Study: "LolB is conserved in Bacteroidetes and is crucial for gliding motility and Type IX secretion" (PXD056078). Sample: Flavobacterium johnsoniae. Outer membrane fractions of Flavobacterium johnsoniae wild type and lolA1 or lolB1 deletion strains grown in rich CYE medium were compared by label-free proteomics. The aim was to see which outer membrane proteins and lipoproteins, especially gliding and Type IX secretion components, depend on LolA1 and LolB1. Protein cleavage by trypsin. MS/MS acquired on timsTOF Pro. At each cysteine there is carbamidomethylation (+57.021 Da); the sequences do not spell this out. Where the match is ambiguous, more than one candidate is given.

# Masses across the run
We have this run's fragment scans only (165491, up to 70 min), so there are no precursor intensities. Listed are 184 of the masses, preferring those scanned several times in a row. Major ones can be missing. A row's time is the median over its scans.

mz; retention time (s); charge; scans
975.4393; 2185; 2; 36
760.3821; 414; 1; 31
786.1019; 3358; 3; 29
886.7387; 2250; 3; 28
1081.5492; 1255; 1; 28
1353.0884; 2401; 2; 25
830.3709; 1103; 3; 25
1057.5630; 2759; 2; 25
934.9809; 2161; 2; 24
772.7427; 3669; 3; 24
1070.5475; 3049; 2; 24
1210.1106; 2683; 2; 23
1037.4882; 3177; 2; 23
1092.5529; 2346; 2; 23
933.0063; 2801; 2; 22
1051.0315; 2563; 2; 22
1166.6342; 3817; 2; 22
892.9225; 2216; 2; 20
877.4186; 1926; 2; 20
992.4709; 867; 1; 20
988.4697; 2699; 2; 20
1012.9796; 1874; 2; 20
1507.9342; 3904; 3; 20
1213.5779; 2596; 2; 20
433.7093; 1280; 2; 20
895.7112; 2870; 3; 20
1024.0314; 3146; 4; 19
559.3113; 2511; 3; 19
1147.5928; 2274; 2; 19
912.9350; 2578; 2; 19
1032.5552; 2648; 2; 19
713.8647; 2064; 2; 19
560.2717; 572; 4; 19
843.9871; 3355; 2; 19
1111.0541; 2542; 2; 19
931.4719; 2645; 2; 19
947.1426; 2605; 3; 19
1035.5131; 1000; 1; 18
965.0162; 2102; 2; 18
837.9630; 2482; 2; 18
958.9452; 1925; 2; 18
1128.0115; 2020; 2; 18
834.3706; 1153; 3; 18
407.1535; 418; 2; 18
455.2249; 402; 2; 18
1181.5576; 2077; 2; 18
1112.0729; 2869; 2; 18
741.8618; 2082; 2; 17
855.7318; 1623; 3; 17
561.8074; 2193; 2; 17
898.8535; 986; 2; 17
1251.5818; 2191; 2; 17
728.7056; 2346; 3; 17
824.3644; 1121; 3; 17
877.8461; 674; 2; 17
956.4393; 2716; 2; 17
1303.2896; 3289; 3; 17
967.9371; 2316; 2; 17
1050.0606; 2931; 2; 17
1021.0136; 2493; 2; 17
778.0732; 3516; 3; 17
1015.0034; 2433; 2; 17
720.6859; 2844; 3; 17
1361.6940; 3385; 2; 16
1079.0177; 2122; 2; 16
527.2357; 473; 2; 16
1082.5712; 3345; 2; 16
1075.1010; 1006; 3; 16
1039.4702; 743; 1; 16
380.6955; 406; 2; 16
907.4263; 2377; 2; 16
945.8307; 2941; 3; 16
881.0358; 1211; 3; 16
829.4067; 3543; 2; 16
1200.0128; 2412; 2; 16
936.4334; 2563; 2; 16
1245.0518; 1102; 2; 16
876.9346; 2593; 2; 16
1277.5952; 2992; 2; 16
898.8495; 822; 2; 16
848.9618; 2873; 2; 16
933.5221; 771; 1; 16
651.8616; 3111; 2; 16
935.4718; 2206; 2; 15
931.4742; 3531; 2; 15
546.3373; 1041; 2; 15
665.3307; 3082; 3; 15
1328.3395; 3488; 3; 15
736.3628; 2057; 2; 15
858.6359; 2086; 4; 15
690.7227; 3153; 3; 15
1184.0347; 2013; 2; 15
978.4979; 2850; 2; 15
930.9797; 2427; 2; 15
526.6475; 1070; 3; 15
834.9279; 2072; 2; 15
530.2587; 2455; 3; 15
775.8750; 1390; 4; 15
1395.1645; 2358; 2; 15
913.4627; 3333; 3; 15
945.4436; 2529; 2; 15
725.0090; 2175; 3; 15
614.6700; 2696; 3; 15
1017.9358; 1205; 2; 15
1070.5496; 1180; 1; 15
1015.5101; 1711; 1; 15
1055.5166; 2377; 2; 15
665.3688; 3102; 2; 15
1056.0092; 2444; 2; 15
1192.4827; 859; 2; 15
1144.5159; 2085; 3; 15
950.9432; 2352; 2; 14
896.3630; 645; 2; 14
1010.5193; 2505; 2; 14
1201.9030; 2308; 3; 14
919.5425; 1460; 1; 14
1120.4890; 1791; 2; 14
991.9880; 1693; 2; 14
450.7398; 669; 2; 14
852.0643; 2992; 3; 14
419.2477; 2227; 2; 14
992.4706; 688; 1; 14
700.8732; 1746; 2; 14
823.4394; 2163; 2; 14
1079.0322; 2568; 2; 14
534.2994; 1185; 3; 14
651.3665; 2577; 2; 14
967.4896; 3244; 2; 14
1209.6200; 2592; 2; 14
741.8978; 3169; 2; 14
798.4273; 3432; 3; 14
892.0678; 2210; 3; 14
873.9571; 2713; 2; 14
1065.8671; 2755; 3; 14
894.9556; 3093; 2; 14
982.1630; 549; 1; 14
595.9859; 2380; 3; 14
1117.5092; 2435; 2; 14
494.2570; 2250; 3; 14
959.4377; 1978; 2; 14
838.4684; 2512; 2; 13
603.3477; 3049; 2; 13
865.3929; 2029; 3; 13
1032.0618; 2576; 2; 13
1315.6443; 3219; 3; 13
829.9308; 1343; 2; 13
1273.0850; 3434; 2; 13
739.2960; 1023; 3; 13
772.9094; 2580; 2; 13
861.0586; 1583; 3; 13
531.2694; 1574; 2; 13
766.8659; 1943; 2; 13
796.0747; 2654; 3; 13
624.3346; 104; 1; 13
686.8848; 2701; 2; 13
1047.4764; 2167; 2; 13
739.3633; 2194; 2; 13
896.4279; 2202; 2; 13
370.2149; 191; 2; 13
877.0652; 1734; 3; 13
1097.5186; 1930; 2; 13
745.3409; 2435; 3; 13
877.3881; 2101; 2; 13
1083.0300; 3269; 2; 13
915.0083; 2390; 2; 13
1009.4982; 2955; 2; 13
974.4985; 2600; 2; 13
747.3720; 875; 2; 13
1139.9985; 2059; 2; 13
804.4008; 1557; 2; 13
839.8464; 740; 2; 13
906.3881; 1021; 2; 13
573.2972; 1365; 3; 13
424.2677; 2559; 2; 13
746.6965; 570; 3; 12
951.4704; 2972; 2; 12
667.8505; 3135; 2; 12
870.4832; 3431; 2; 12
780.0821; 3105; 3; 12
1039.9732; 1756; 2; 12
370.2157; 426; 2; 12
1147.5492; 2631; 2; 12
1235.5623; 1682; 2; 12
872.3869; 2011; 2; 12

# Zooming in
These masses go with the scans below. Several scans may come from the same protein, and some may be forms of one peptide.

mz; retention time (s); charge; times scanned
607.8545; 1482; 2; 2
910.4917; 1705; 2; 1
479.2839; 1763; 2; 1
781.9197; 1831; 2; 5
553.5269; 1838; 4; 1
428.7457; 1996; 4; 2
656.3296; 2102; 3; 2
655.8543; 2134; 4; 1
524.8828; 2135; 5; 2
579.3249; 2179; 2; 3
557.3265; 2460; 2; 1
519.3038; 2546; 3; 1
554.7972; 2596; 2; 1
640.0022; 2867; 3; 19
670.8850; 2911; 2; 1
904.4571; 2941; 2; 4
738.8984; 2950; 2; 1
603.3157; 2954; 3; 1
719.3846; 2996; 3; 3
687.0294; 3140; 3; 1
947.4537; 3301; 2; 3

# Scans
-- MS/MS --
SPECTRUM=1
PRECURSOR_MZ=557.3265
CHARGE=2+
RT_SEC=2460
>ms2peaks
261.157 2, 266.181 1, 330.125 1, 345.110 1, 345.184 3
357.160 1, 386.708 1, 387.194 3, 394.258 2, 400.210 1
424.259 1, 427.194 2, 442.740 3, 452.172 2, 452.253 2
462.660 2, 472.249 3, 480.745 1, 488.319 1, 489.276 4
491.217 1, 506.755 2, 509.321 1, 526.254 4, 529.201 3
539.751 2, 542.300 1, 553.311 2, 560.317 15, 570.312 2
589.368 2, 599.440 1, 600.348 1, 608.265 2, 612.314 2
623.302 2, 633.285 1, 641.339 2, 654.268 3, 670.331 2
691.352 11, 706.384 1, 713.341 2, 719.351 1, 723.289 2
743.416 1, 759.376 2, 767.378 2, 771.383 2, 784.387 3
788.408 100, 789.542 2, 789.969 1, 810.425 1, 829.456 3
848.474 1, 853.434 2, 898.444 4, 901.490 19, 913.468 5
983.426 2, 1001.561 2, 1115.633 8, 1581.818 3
Ions assigned:
- y8, 788.408
- y9, 901.490
- y6, 560.317
- y7, 691.352
- y5, 489.276
- y5-17, 472.249
- y9-17(2+), 442.740
- y8-17, 771.383
- int PMAG, 357.160
- y6-18, 542.300
Best hit: IVIPMAGLGSR (prob. 99%)

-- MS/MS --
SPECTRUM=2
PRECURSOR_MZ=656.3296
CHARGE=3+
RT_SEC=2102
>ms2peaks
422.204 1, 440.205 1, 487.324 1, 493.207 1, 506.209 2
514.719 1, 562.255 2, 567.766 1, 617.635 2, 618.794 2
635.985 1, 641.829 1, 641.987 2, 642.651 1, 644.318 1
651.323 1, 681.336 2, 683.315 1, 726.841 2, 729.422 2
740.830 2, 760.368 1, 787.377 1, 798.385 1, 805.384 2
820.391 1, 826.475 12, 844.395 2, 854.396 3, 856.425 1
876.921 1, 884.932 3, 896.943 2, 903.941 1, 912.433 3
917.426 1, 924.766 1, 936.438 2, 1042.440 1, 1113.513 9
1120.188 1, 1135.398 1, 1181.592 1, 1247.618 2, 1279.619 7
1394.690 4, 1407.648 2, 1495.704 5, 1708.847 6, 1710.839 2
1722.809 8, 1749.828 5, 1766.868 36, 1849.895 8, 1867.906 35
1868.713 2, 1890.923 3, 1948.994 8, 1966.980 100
Ions assigned: no ion series assigned
Best hit: unidentified

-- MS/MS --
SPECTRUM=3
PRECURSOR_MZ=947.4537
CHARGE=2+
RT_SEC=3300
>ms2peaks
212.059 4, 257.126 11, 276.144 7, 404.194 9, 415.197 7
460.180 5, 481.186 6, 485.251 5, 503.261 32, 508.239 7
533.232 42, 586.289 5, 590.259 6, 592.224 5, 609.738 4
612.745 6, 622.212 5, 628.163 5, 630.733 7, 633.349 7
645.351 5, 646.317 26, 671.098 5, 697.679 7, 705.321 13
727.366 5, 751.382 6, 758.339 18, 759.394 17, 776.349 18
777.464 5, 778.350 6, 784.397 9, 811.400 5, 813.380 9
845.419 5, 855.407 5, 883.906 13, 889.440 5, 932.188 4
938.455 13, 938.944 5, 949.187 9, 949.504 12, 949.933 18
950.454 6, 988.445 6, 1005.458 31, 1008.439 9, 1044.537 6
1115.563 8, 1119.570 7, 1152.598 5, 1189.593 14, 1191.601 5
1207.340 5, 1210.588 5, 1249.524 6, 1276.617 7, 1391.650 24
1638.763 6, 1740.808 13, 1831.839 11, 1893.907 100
Ions assigned:
- p, 1893.907
- y4, 533.232
- b5, 503.261
- y8, 1005.458
- y5, 646.317
- y12, 1391.650
- b8, 776.349
- b8-18, 758.339
- y6, 759.394
- y10, 1189.593
- p-18(2+), 938.455
- b7, 705.321
- b3, 257.126
- b4, 404.194
- y11, 1276.617
- y8-17, 988.445
- y10-18(2+), 586.289
- p-17(2+), 938.944
- b9, 889.440
- b5-18, 485.251
Best hit: GAQFVDSAIDMIIENDR (prob. 99%)

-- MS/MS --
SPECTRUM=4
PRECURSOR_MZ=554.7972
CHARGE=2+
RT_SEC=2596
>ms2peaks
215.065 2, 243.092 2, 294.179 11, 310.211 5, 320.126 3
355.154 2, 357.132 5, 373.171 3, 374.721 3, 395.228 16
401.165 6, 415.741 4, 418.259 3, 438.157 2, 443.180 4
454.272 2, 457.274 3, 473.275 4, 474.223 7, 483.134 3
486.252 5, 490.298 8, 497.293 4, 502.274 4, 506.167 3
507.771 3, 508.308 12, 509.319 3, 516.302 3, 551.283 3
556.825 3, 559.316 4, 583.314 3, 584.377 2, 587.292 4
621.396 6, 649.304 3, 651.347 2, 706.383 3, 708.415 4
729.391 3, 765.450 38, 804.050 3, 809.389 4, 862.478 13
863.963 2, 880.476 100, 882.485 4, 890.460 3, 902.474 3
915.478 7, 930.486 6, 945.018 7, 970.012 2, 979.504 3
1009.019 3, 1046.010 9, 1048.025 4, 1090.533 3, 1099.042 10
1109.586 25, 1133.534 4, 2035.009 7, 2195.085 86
Ions assigned:
- y8, 880.476
- y7, 765.450
- y3, 395.228
- y4, 508.308
- y2, 294.179
- y4-18, 490.298
- y5, 621.396
- b4, 401.165
- a4, 373.171
Best hit: DLDGSILTFK (prob. 99%)

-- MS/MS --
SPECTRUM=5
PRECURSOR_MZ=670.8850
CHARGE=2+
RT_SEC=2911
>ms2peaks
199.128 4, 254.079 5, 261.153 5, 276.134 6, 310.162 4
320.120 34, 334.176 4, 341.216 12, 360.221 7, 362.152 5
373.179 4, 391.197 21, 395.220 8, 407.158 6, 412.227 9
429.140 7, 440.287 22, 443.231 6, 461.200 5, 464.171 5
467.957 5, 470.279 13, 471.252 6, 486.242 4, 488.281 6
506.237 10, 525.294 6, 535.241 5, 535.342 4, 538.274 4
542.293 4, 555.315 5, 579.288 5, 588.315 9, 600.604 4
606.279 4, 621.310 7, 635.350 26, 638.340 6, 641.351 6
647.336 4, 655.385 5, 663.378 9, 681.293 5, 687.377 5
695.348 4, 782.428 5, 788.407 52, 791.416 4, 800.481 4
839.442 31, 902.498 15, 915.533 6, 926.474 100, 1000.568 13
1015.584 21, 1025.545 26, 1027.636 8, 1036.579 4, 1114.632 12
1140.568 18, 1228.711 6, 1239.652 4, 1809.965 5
Ions assigned:
- y8, 788.407
- b4, 440.287
- y10, 1000.568
- b3, 341.216
Best hit: INIVIPMAGLGSR (prob. 90%)

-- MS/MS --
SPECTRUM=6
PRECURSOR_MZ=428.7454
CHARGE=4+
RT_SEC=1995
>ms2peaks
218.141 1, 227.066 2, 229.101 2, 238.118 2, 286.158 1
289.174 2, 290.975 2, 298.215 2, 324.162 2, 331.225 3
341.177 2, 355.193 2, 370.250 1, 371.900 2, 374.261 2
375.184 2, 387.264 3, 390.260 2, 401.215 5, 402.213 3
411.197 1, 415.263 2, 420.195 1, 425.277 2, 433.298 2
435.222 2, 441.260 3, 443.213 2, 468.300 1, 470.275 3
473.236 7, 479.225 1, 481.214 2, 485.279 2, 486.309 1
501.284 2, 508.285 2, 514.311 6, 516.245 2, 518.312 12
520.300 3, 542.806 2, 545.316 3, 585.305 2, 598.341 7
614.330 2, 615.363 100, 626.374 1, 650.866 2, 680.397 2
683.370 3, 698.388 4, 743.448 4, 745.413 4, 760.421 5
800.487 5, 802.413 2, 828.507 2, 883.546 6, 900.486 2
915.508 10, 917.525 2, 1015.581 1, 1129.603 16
Ions assigned:
- y5, 615.363
- y10, 1129.603
- y4, 518.312
- y8, 915.508
- int PFID, 473.236
- y5-17, 598.341
- y7, 800.487
- b14-18(2+), 760.421
- b6, 698.388
- b4, 470.275
- y4-17, 501.284
- int PM, 229.101
- int IDVD, 443.213
- y3-17, 370.250
- int KPFI, 486.309
Best hit: PKPFIDVDGKPMIVR (prob. 99%)

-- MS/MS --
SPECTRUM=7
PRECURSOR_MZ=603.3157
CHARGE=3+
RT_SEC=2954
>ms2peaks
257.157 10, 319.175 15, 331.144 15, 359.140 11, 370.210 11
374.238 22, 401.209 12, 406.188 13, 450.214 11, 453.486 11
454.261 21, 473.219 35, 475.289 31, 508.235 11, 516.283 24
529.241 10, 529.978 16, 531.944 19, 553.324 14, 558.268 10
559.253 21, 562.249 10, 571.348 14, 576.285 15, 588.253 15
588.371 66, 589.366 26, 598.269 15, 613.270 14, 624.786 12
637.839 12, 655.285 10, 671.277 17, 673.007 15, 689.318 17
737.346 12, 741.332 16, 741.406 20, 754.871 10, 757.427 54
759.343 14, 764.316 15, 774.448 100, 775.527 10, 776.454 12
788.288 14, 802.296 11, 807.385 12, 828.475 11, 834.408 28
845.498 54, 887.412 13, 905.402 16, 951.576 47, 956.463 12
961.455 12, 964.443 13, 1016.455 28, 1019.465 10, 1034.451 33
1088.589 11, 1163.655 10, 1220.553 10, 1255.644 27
Ions assigned:
- y6, 774.448
- y5, 588.371
- y6-17, 757.427
- y7, 845.498
- b11, 1034.451
- y4, 475.289
- b11-18, 1016.455
- y8(2+), 516.283
- y3, 374.238
- b6-17, 559.253
- b6, 576.285
- y5-17, 571.348
- b9-18, 759.343
- y9, 1088.589
- y7-17, 828.475
- b12, 1220.553
- b6-18, 558.268
Best hit: AGATQFGSGWAWLTVQK (prob. 90%)

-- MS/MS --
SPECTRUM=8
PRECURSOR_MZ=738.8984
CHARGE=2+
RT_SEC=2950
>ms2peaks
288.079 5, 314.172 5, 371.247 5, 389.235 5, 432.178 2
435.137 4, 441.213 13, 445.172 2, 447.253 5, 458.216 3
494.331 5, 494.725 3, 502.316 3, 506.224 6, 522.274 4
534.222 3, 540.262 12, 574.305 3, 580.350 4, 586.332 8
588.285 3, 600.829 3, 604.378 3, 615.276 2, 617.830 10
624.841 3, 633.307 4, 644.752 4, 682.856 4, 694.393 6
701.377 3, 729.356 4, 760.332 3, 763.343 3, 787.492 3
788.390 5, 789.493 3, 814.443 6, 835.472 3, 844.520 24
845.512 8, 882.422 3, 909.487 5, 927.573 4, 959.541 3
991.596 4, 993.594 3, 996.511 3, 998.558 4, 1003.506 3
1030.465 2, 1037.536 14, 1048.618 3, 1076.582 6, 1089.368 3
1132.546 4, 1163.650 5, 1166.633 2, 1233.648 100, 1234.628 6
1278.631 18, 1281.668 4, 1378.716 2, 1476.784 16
Ions assigned:
- y8, 844.520
- y11, 1163.650
- b3, 314.172
- y3, 389.235
- y9, 991.596
- y7, 787.492
- y4, 502.316
- y10, 1048.618
- b6-18, 615.276
Best hit: VVDDGFGALTILEK (prob. 90%)

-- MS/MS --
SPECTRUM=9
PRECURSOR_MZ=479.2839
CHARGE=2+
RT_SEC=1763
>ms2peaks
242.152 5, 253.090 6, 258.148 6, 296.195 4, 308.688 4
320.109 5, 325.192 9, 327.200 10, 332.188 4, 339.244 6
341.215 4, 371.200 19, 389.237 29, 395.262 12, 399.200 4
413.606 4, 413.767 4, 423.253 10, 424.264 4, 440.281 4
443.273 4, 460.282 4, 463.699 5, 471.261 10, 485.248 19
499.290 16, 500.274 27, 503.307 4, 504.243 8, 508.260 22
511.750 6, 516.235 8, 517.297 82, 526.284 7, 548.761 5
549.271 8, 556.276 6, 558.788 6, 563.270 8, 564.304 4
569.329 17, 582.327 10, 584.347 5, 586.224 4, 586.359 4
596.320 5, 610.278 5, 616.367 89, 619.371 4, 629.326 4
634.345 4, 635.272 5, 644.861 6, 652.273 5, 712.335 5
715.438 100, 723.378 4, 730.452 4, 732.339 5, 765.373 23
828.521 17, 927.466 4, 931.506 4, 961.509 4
Ions assigned:
- y6, 715.438
- y5, 616.367
- y4, 517.297
- y3, 389.237
- y4-17, 500.274
- b5, 569.329
- y7, 828.521
- y4-18, 499.290
- int VVQ, 327.200
- b4-18, 423.253
- y2-18, 258.148
- int QI, 242.152
- y5(2+), 308.688
Best hit: ELVVQIEK (prob. 99%)

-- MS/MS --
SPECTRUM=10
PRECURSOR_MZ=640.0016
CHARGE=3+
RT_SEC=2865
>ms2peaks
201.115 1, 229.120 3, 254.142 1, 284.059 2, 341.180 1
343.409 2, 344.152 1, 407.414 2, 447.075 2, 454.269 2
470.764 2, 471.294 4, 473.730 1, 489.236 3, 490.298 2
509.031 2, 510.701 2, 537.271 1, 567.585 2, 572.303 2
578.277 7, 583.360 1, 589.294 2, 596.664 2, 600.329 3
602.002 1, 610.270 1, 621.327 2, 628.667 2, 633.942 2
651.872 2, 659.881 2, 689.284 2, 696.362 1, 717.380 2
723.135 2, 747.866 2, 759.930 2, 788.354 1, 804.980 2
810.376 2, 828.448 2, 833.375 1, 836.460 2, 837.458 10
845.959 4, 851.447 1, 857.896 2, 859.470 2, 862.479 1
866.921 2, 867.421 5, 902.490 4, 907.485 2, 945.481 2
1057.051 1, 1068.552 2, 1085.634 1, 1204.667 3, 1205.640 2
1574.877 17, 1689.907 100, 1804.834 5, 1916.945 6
Ions assigned:
- y15, 1689.907
- y14, 1574.877
- y4, 471.294
- b2, 229.120
- y5, 600.329
- y10, 1204.667
- y7, 828.448
- y15-18(2+), 836.460
- y4-17, 454.269
- y3-17, 341.180
- b7-18, 696.362
- b10-17(2+), 537.271
- b3, 344.152
Best hit: DLDGSILTFKDIELNPK (prob. 90%)
Likely also present: RALELFELIDENEAAGK (3+, m/z 640.00): b5 583.360, y6 589.294, b7 859.470, b9 1085.634

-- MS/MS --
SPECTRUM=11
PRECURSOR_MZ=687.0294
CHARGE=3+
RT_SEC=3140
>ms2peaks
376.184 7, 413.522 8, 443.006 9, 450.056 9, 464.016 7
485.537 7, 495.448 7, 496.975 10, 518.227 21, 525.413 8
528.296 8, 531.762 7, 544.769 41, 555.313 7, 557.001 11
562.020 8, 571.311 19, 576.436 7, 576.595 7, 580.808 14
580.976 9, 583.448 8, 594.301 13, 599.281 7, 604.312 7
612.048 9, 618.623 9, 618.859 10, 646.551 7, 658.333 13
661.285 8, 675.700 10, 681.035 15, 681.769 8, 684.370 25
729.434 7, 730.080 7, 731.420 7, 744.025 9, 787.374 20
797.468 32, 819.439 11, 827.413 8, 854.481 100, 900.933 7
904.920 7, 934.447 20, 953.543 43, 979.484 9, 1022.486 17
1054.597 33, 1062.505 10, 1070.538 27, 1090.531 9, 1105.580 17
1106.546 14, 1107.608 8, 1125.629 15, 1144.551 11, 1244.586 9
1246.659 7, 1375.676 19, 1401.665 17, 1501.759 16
Ions assigned:
- y7, 854.481
- y8, 953.543
- b10-18(2+), 544.769
- y9, 1054.597
- y6, 797.468
- y5, 684.370
- b7, 787.374
- b8, 934.447
- b5, 571.311
- p-18(3+), 681.035
- y10, 1125.629
- b10, 1106.546
- b11-18(2+), 594.301
- b6, 658.333
- y10-18, 1107.608
Best hit: EKEAISEFATVGIYLFNK (prob. 99%)

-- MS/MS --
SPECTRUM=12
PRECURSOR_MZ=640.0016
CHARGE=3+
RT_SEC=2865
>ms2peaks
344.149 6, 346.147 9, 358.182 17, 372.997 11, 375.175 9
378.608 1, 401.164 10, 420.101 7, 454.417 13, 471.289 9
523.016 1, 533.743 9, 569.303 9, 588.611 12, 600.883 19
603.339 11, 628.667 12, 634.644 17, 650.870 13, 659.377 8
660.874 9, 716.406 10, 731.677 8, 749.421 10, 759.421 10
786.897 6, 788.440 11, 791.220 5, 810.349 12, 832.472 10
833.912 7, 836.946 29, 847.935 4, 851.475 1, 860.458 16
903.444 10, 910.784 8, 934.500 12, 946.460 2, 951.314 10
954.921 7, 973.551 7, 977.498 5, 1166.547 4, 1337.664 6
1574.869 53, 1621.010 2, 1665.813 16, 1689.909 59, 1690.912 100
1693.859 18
The same precursor as scan 10 and at about the same time. The peaks in common include scan 10's b3, y4, y14 and y15.
Ions assigned:
- y15 isotope, 1690.912
- y15, 1689.909
- y14, 1574.869
- y15-17(2+), 836.946
- y11-17(2+), 650.870
- y13(2+), 759.421
- b4, 401.164
- y4, 471.289
- y11(2+), 659.377
- b3, 344.149
Best hit: DLDGSILTFKDIELNPK (prob. 70%)

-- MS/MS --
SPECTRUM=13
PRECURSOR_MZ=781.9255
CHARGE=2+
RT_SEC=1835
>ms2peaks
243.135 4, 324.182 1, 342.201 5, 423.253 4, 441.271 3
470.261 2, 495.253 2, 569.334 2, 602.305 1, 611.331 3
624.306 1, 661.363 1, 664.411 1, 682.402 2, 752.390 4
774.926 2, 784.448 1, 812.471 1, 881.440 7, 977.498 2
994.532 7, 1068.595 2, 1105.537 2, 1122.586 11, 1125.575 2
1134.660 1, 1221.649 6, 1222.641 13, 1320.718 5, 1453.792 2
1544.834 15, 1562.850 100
Compared with scan 9, the neutral mass is about 605.28 Da heavier. Recurring here: that scan's b5. Moved by the same mass, divided by the ion's charge: that scan's y3 to 994.532 (y8 here), y4 to 1122.586 (y9 here), y5 to 1221.649 (y10 here), y5(2+) to 611.331 (y10(2+) here), y6 to 1320.718 (y11 here).
Ions assigned:
- p, 1562.850
- y9, 1122.586
- y8, 994.532
- y7, 881.440
- y10, 1221.649
- y11, 1320.718
- b3, 342.201
- b4-18, 423.253
- b2, 243.135
- y6, 752.390
- b4, 441.271
- y10(2+), 611.331
- b5, 569.334
- y8-17, 977.498
- y4, 495.253
- b9, 1068.595
- b6, 682.402
- y9-17, 1105.537
- int VQIE, 470.261
- y5, 624.306
- b6-18, 664.411
Best hit: ELVVQIEKEYNAK (prob. 99%)

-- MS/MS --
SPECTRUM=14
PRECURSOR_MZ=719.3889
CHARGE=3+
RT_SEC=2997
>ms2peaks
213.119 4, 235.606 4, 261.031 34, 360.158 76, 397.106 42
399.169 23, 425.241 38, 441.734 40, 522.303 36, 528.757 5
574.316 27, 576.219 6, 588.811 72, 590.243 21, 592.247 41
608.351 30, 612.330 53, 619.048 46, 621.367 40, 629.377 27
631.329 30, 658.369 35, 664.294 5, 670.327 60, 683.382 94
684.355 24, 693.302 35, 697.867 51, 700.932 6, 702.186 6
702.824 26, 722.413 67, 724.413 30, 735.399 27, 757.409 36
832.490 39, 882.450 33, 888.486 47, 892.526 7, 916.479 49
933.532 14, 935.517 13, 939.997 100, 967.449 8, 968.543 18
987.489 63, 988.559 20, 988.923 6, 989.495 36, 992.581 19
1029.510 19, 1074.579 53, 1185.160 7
Ions assigned:
- y17-17(2+), 939.997
- y6, 722.413
- b10, 1074.579
- y7(2+), 441.734
- y5, 621.367
- y4, 522.303
- y7, 882.450
Best hit: FIGIDKLTEGTVCTVLYAR (prob. 90%)

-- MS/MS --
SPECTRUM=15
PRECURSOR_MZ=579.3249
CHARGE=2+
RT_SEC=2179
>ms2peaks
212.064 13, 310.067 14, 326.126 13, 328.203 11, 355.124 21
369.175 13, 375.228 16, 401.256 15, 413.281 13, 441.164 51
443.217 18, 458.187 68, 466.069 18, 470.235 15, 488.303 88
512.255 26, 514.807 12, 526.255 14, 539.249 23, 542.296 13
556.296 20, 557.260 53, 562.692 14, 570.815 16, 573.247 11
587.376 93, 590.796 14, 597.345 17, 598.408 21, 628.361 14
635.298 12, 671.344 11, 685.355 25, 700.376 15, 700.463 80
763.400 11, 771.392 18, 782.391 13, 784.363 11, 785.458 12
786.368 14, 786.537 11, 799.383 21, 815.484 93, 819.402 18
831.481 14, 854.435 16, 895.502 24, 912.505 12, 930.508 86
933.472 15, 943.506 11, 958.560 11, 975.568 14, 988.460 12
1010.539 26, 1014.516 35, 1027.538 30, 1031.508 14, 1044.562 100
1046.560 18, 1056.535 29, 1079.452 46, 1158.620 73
Ions assigned:
- y9, 1044.562
- y7, 815.484
- y5, 587.376
- y4, 488.303
- y8, 930.508
- y6, 700.463
- b4, 458.187
- b4-17, 441.164
- y9-17, 1027.538
- y3, 375.228
- p-17(2+), 570.815
- y8-18, 912.505
Best hit: LNDDLVIEVK (prob. 99%)

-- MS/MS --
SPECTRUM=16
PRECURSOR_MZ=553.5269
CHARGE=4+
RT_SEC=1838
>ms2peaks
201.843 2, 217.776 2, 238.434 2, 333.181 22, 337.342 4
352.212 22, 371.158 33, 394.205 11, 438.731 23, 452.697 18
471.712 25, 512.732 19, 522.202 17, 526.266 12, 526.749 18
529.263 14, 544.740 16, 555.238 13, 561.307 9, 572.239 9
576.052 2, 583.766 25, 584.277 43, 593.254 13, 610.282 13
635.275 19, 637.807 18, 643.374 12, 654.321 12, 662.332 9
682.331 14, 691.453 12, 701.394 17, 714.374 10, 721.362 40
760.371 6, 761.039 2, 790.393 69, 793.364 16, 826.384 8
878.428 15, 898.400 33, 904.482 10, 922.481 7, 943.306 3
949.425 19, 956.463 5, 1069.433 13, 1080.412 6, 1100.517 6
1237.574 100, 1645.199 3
Ions assigned:
- b11, 1237.574
- y8, 790.393
- b3-18, 371.158
- b10(2+), 583.766
- y3, 333.181
- b9(2+), 526.749
- b11-18(2+), 610.282
- y6, 662.332
Best hit: HHNAYTTNLNAAIAGTDLEGK (prob. 90%)

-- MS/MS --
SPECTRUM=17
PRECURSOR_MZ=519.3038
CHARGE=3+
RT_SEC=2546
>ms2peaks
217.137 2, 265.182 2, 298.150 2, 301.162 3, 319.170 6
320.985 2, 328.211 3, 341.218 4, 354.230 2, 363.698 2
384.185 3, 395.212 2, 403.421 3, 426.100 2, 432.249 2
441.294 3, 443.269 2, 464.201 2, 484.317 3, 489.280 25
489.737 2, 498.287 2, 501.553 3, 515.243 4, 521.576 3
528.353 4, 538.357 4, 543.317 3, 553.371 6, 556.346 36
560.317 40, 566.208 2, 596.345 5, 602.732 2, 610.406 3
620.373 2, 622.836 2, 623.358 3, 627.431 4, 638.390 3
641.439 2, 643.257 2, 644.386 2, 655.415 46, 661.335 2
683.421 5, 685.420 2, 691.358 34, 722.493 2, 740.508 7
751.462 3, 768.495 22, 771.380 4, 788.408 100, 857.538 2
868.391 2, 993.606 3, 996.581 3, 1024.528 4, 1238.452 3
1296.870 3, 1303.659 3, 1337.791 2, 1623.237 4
Against scan 5, this peptide measures about 215.13 Da heavier. Recurring here: scan 5's y8. Shifted by that mass: that scan's b3 to 556.346 (b5 here), b4 to 655.415 (b6 here).
Ions assigned:
- y8, 788.408
- b6, 655.415
- y6, 560.317
- b5, 556.346
- y7, 691.358
- y5, 489.280
- b7, 768.495
- a7, 740.508
- y3, 319.170
- a5, 528.353
- int INI, 341.218
- y8-17, 771.380
- y3-18, 301.162
- b7-17, 751.462
- b6-17, 638.390
- b9, 996.581
- b6(2+), 328.211
- b4, 443.269
Best hit: SKINIVIPMAGLGSR (prob. 99%)

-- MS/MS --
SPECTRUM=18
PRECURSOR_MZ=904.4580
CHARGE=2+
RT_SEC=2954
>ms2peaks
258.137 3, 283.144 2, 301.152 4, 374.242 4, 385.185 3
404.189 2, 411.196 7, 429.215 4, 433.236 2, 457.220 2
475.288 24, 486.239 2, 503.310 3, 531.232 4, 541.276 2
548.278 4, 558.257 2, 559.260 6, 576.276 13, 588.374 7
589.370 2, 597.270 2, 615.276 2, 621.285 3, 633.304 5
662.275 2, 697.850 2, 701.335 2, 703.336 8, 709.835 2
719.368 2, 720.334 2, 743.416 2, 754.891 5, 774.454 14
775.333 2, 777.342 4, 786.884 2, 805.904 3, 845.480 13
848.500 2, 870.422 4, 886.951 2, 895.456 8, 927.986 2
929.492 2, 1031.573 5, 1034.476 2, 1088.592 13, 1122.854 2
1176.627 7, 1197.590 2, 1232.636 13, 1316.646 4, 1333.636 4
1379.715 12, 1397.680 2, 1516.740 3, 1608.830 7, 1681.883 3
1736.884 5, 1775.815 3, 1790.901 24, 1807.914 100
The same neutral mass as scan 7, at another charge and at about the same time. Recurring here: that scan's b6, y3, y4, y5, y6 and y9.
Ions assigned:
- p, 1807.914
- y4, 475.288
- y6, 774.454
- b6, 576.276
- y9, 1088.592
- y11, 1232.636
- y12, 1379.715
- p-18(2+), 895.456
- y5, 588.374
- y14, 1608.830
- b5-18, 411.196
- b6-17, 559.260
- y16, 1736.884
- b7, 633.304
- y8, 1031.573
- b5, 429.215
- b4, 301.152
- b13, 1333.636
- y3, 374.242
- b15-17, 1516.740
- b8, 720.334
- b4-18, 283.144
- b11, 1034.476
Best hit: AGATQFGSGWAWLTVQK (prob. 99%)

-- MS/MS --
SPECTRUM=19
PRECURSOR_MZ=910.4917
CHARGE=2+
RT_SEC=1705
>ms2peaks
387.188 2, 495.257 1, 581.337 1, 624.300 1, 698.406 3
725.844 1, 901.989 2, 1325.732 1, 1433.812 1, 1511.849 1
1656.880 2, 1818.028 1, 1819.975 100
Relative to scan 13, this peptide measures about 257.13 Da heavier. Shared peaks include scan 13's y4 and y5. Shifted by that mass: that scan's b4 to 698.406 (b6 here), b9 to 1325.732 (b11 here).
Ions assigned:
- p, 1819.975
- b6, 698.406
- b3, 387.188
- p-17(2+), 901.989
- y12, 1433.812
- y5, 624.300
- y4, 495.257
- b11, 1325.732
Best hit: EKELVVQIEKEYNAK (prob. 90%)

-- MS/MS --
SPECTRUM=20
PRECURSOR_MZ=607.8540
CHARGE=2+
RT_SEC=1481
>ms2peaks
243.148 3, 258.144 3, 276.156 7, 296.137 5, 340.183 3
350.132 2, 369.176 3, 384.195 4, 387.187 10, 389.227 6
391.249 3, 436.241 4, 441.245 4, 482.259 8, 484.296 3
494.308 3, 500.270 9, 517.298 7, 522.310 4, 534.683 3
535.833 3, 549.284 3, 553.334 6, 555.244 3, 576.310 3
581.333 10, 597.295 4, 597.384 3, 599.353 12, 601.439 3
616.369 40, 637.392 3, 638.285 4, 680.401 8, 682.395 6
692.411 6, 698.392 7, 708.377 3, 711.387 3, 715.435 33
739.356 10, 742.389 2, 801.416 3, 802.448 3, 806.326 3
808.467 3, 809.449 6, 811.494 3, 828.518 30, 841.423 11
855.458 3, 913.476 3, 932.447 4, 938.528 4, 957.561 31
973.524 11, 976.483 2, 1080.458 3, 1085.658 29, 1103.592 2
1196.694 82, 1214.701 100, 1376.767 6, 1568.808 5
Compared with scan 9, the neutral mass is about 257.14 Da heavier. The peaks in common include that scan's y4, y5, y6 and y7.
Ions assigned:
- p, 1214.701
- y5, 616.369
- y6, 715.435
- y8, 957.561
- y7, 828.518
- y9, 1085.658
- b3, 387.187
- b5-18, 581.333
- b4, 500.270
- b6-18, 680.401
- b4-18, 482.259
- y4, 517.298
- y2, 276.156
- b3-18, 369.176
- b2, 258.144
- y7-17, 811.494
Best hit: EKELVVQIEK (prob. 99%)

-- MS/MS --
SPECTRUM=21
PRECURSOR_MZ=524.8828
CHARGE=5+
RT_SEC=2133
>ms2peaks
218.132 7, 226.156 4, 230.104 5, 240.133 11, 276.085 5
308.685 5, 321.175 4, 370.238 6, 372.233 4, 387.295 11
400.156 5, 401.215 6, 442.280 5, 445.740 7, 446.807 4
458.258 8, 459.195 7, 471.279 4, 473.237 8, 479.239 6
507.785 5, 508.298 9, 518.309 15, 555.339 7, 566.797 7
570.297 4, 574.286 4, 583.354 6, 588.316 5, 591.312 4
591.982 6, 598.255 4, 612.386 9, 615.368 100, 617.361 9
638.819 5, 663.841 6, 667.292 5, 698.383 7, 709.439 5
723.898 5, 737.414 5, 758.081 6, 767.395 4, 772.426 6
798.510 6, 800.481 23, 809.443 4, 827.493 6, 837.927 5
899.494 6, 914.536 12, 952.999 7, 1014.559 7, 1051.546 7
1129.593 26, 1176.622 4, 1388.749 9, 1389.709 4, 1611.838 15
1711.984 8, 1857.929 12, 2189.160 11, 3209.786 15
Relative to scan 6, this peptide measures about 908.43 Da heavier. Recurring here: that scan's y4, y5, y7 and y10.
Ions assigned:
- y5, 615.368
- y10, 1129.593
- y7, 800.481
- y4, 518.309
- y19, 2189.160
- y15, 1711.984
- int PFID, 473.237
- y8(2+), 458.258
- int PKPFID, 698.383
- y9, 1014.559
- y3-17, 370.238
- int PKPFI, 583.354
- y9(2+), 507.785
- y6(2+), 372.233
Best hit: FANVGYEKPKPFIDVDGKPMIVR (prob. 90%)

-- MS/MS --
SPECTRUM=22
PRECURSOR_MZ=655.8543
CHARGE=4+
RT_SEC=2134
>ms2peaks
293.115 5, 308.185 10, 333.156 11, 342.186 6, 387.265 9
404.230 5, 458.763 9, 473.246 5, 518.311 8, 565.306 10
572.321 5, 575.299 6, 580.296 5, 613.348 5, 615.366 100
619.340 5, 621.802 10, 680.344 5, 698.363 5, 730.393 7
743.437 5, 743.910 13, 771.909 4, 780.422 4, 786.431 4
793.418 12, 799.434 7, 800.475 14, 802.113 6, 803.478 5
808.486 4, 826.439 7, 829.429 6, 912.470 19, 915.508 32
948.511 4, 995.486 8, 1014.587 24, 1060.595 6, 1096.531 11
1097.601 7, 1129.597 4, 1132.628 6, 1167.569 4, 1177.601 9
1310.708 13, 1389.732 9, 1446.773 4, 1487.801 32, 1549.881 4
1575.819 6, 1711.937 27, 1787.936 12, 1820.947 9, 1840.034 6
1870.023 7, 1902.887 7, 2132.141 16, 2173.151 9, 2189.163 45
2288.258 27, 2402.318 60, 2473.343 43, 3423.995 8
Same neutral mass as scan 21, at another charge and at about the same time. Recurring here: scan 21's y4, y5, y7, y10 and y19.
Ions assigned:
- y5, 615.366
- y21, 2402.318
- y19, 2189.163
- y22, 2473.343
- y8, 915.508
- y20, 2288.258
- y15, 1711.937
- y9, 1014.587
- y18, 2132.141
- y7, 800.475
- y13(2+), 743.910
- b3, 333.156
- y5(2+), 308.185
- y10(2+), 565.306
- y3, 387.265
- b16, 1820.947
- y12, 1389.732
- y4, 518.311
- y19(3+), 730.393
- y14-17(2+), 799.434
- y16, 1840.034
- int PMI, 342.186
- int YE, 293.115
- y10, 1129.597
Best hit: FANVGYEKPKPFIDVDGKPMIVR (prob. 99%)

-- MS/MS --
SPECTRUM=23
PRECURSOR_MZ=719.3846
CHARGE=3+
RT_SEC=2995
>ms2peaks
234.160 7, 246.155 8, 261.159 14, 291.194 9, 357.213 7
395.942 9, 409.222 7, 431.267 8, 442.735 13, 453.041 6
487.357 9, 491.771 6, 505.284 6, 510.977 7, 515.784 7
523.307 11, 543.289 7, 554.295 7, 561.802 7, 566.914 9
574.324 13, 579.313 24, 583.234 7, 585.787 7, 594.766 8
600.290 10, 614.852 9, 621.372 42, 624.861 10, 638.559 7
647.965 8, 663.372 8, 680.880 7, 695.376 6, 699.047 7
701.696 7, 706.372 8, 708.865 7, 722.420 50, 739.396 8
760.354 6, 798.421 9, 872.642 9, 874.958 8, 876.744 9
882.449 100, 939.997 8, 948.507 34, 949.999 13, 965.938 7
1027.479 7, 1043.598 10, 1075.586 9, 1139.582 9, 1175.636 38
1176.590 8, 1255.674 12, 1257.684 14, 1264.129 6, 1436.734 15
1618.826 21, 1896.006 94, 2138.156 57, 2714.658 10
Same precursor as scan 14 and at about the same time. Recurring here: that scan's y5, y6 and y7.
Ions assigned:
- y7, 882.449
- y17, 1896.006
- y6, 722.420
- y5, 621.372
- b11, 1175.636
- y17(2+), 948.507
- b11-18(2+), 579.313
- b12-17, 1257.684
- b2, 261.159
- y10, 1139.582
- y17-17(2+), 939.997
- y2, 246.155
- b4, 431.267
- b13-18(2+), 708.865
- y3, 409.222
- int IDK, 357.213
- y4-17, 505.284
Best hit: FIGIDKLTEGTVCTVLYAR (prob. 99%)

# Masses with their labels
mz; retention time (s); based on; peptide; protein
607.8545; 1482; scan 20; EKELVVQIEK; Nucleotidyl transferase (A5FN42)
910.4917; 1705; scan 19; EKELVVQIEKEYNAK; Nucleotidyl transferase (A5FN42)
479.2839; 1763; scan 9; ELVVQIEK; Nucleotidyl transferase (A5FN42)
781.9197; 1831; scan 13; ELVVQIEKEYNAK; Nucleotidyl transferase (A5FN42)
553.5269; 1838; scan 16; HHNAYTTNLNAAIAGTDLEGK; Superoxide dismutase (A0A1M6Q1S0)
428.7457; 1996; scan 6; PKPFIDVDGKPMIVR; Nucleotidyl transferase (A5FN42)
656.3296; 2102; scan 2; no label; -
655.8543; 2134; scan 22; FANVGYEKPKPFIDVDGKPMIVR; Nucleotidyl transferase (A5FN42)
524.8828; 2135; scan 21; FANVGYEKPKPFIDVDGKPMIVR; Nucleotidyl transferase (A5FN42)
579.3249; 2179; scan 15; LNDDLVIEVK; Nucleotidyl transferase (A5FN42)
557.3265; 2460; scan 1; IVIPMAGLGSR; Nucleotidyl transferase (A5FN42)
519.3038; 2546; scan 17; SKINIVIPMAGLGSR; Nucleotidyl transferase (A5FN42)
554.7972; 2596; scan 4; DLDGSILTFK; Nucleotidyl transferase (A5FN42)
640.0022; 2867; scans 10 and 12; DLDGSILTFKDIELNPK; Nucleotidyl transferase (A5FN42)
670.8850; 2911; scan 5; INIVIPMAGLGSR; Nucleotidyl transferase (A5FN42)
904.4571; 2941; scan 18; AGATQFGSGWAWLTVQK; Superoxide dismutase (A0A1M6Q1S0)
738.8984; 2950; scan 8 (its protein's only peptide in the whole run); VVDDGFGALTILEK; histidine kinase (A0A1M5ICX4) (rests on one peptide)
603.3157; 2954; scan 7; AGATQFGSGWAWLTVQK; Superoxide dismutase (A0A1M6Q1S0)
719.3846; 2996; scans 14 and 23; FIGIDKLTEGTVCTVLYAR; Nucleotidyl transferase (A5FN42)
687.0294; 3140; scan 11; EKEAISEFATVGIYLFNK; Nucleotidyl transferase (A5FN42)
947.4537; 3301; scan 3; GAQFVDSAIDMIIENDR; Nucleotidyl transferase (A5FN42)

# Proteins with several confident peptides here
- Scans 1, 3, 4, 5, 6, 9, 10, 11, 13, 14, 15, 17, 19, 20, 21, 22 and 23: 15 peptides of Nucleotidyl transferase (Fjoh_0347, A5FN42). These scans cover residues 5-42, 66-99, 132-148 and 154-198 of its 245 residues. Scan 12 may belong here too.
- Scans 7, 16 and 18: 2 peptides of Superoxide dismutase (SAMN05444388_101812, A0A1M6Q1S0). These scans cover residues 31-51 and 117-133 of its 203 residues.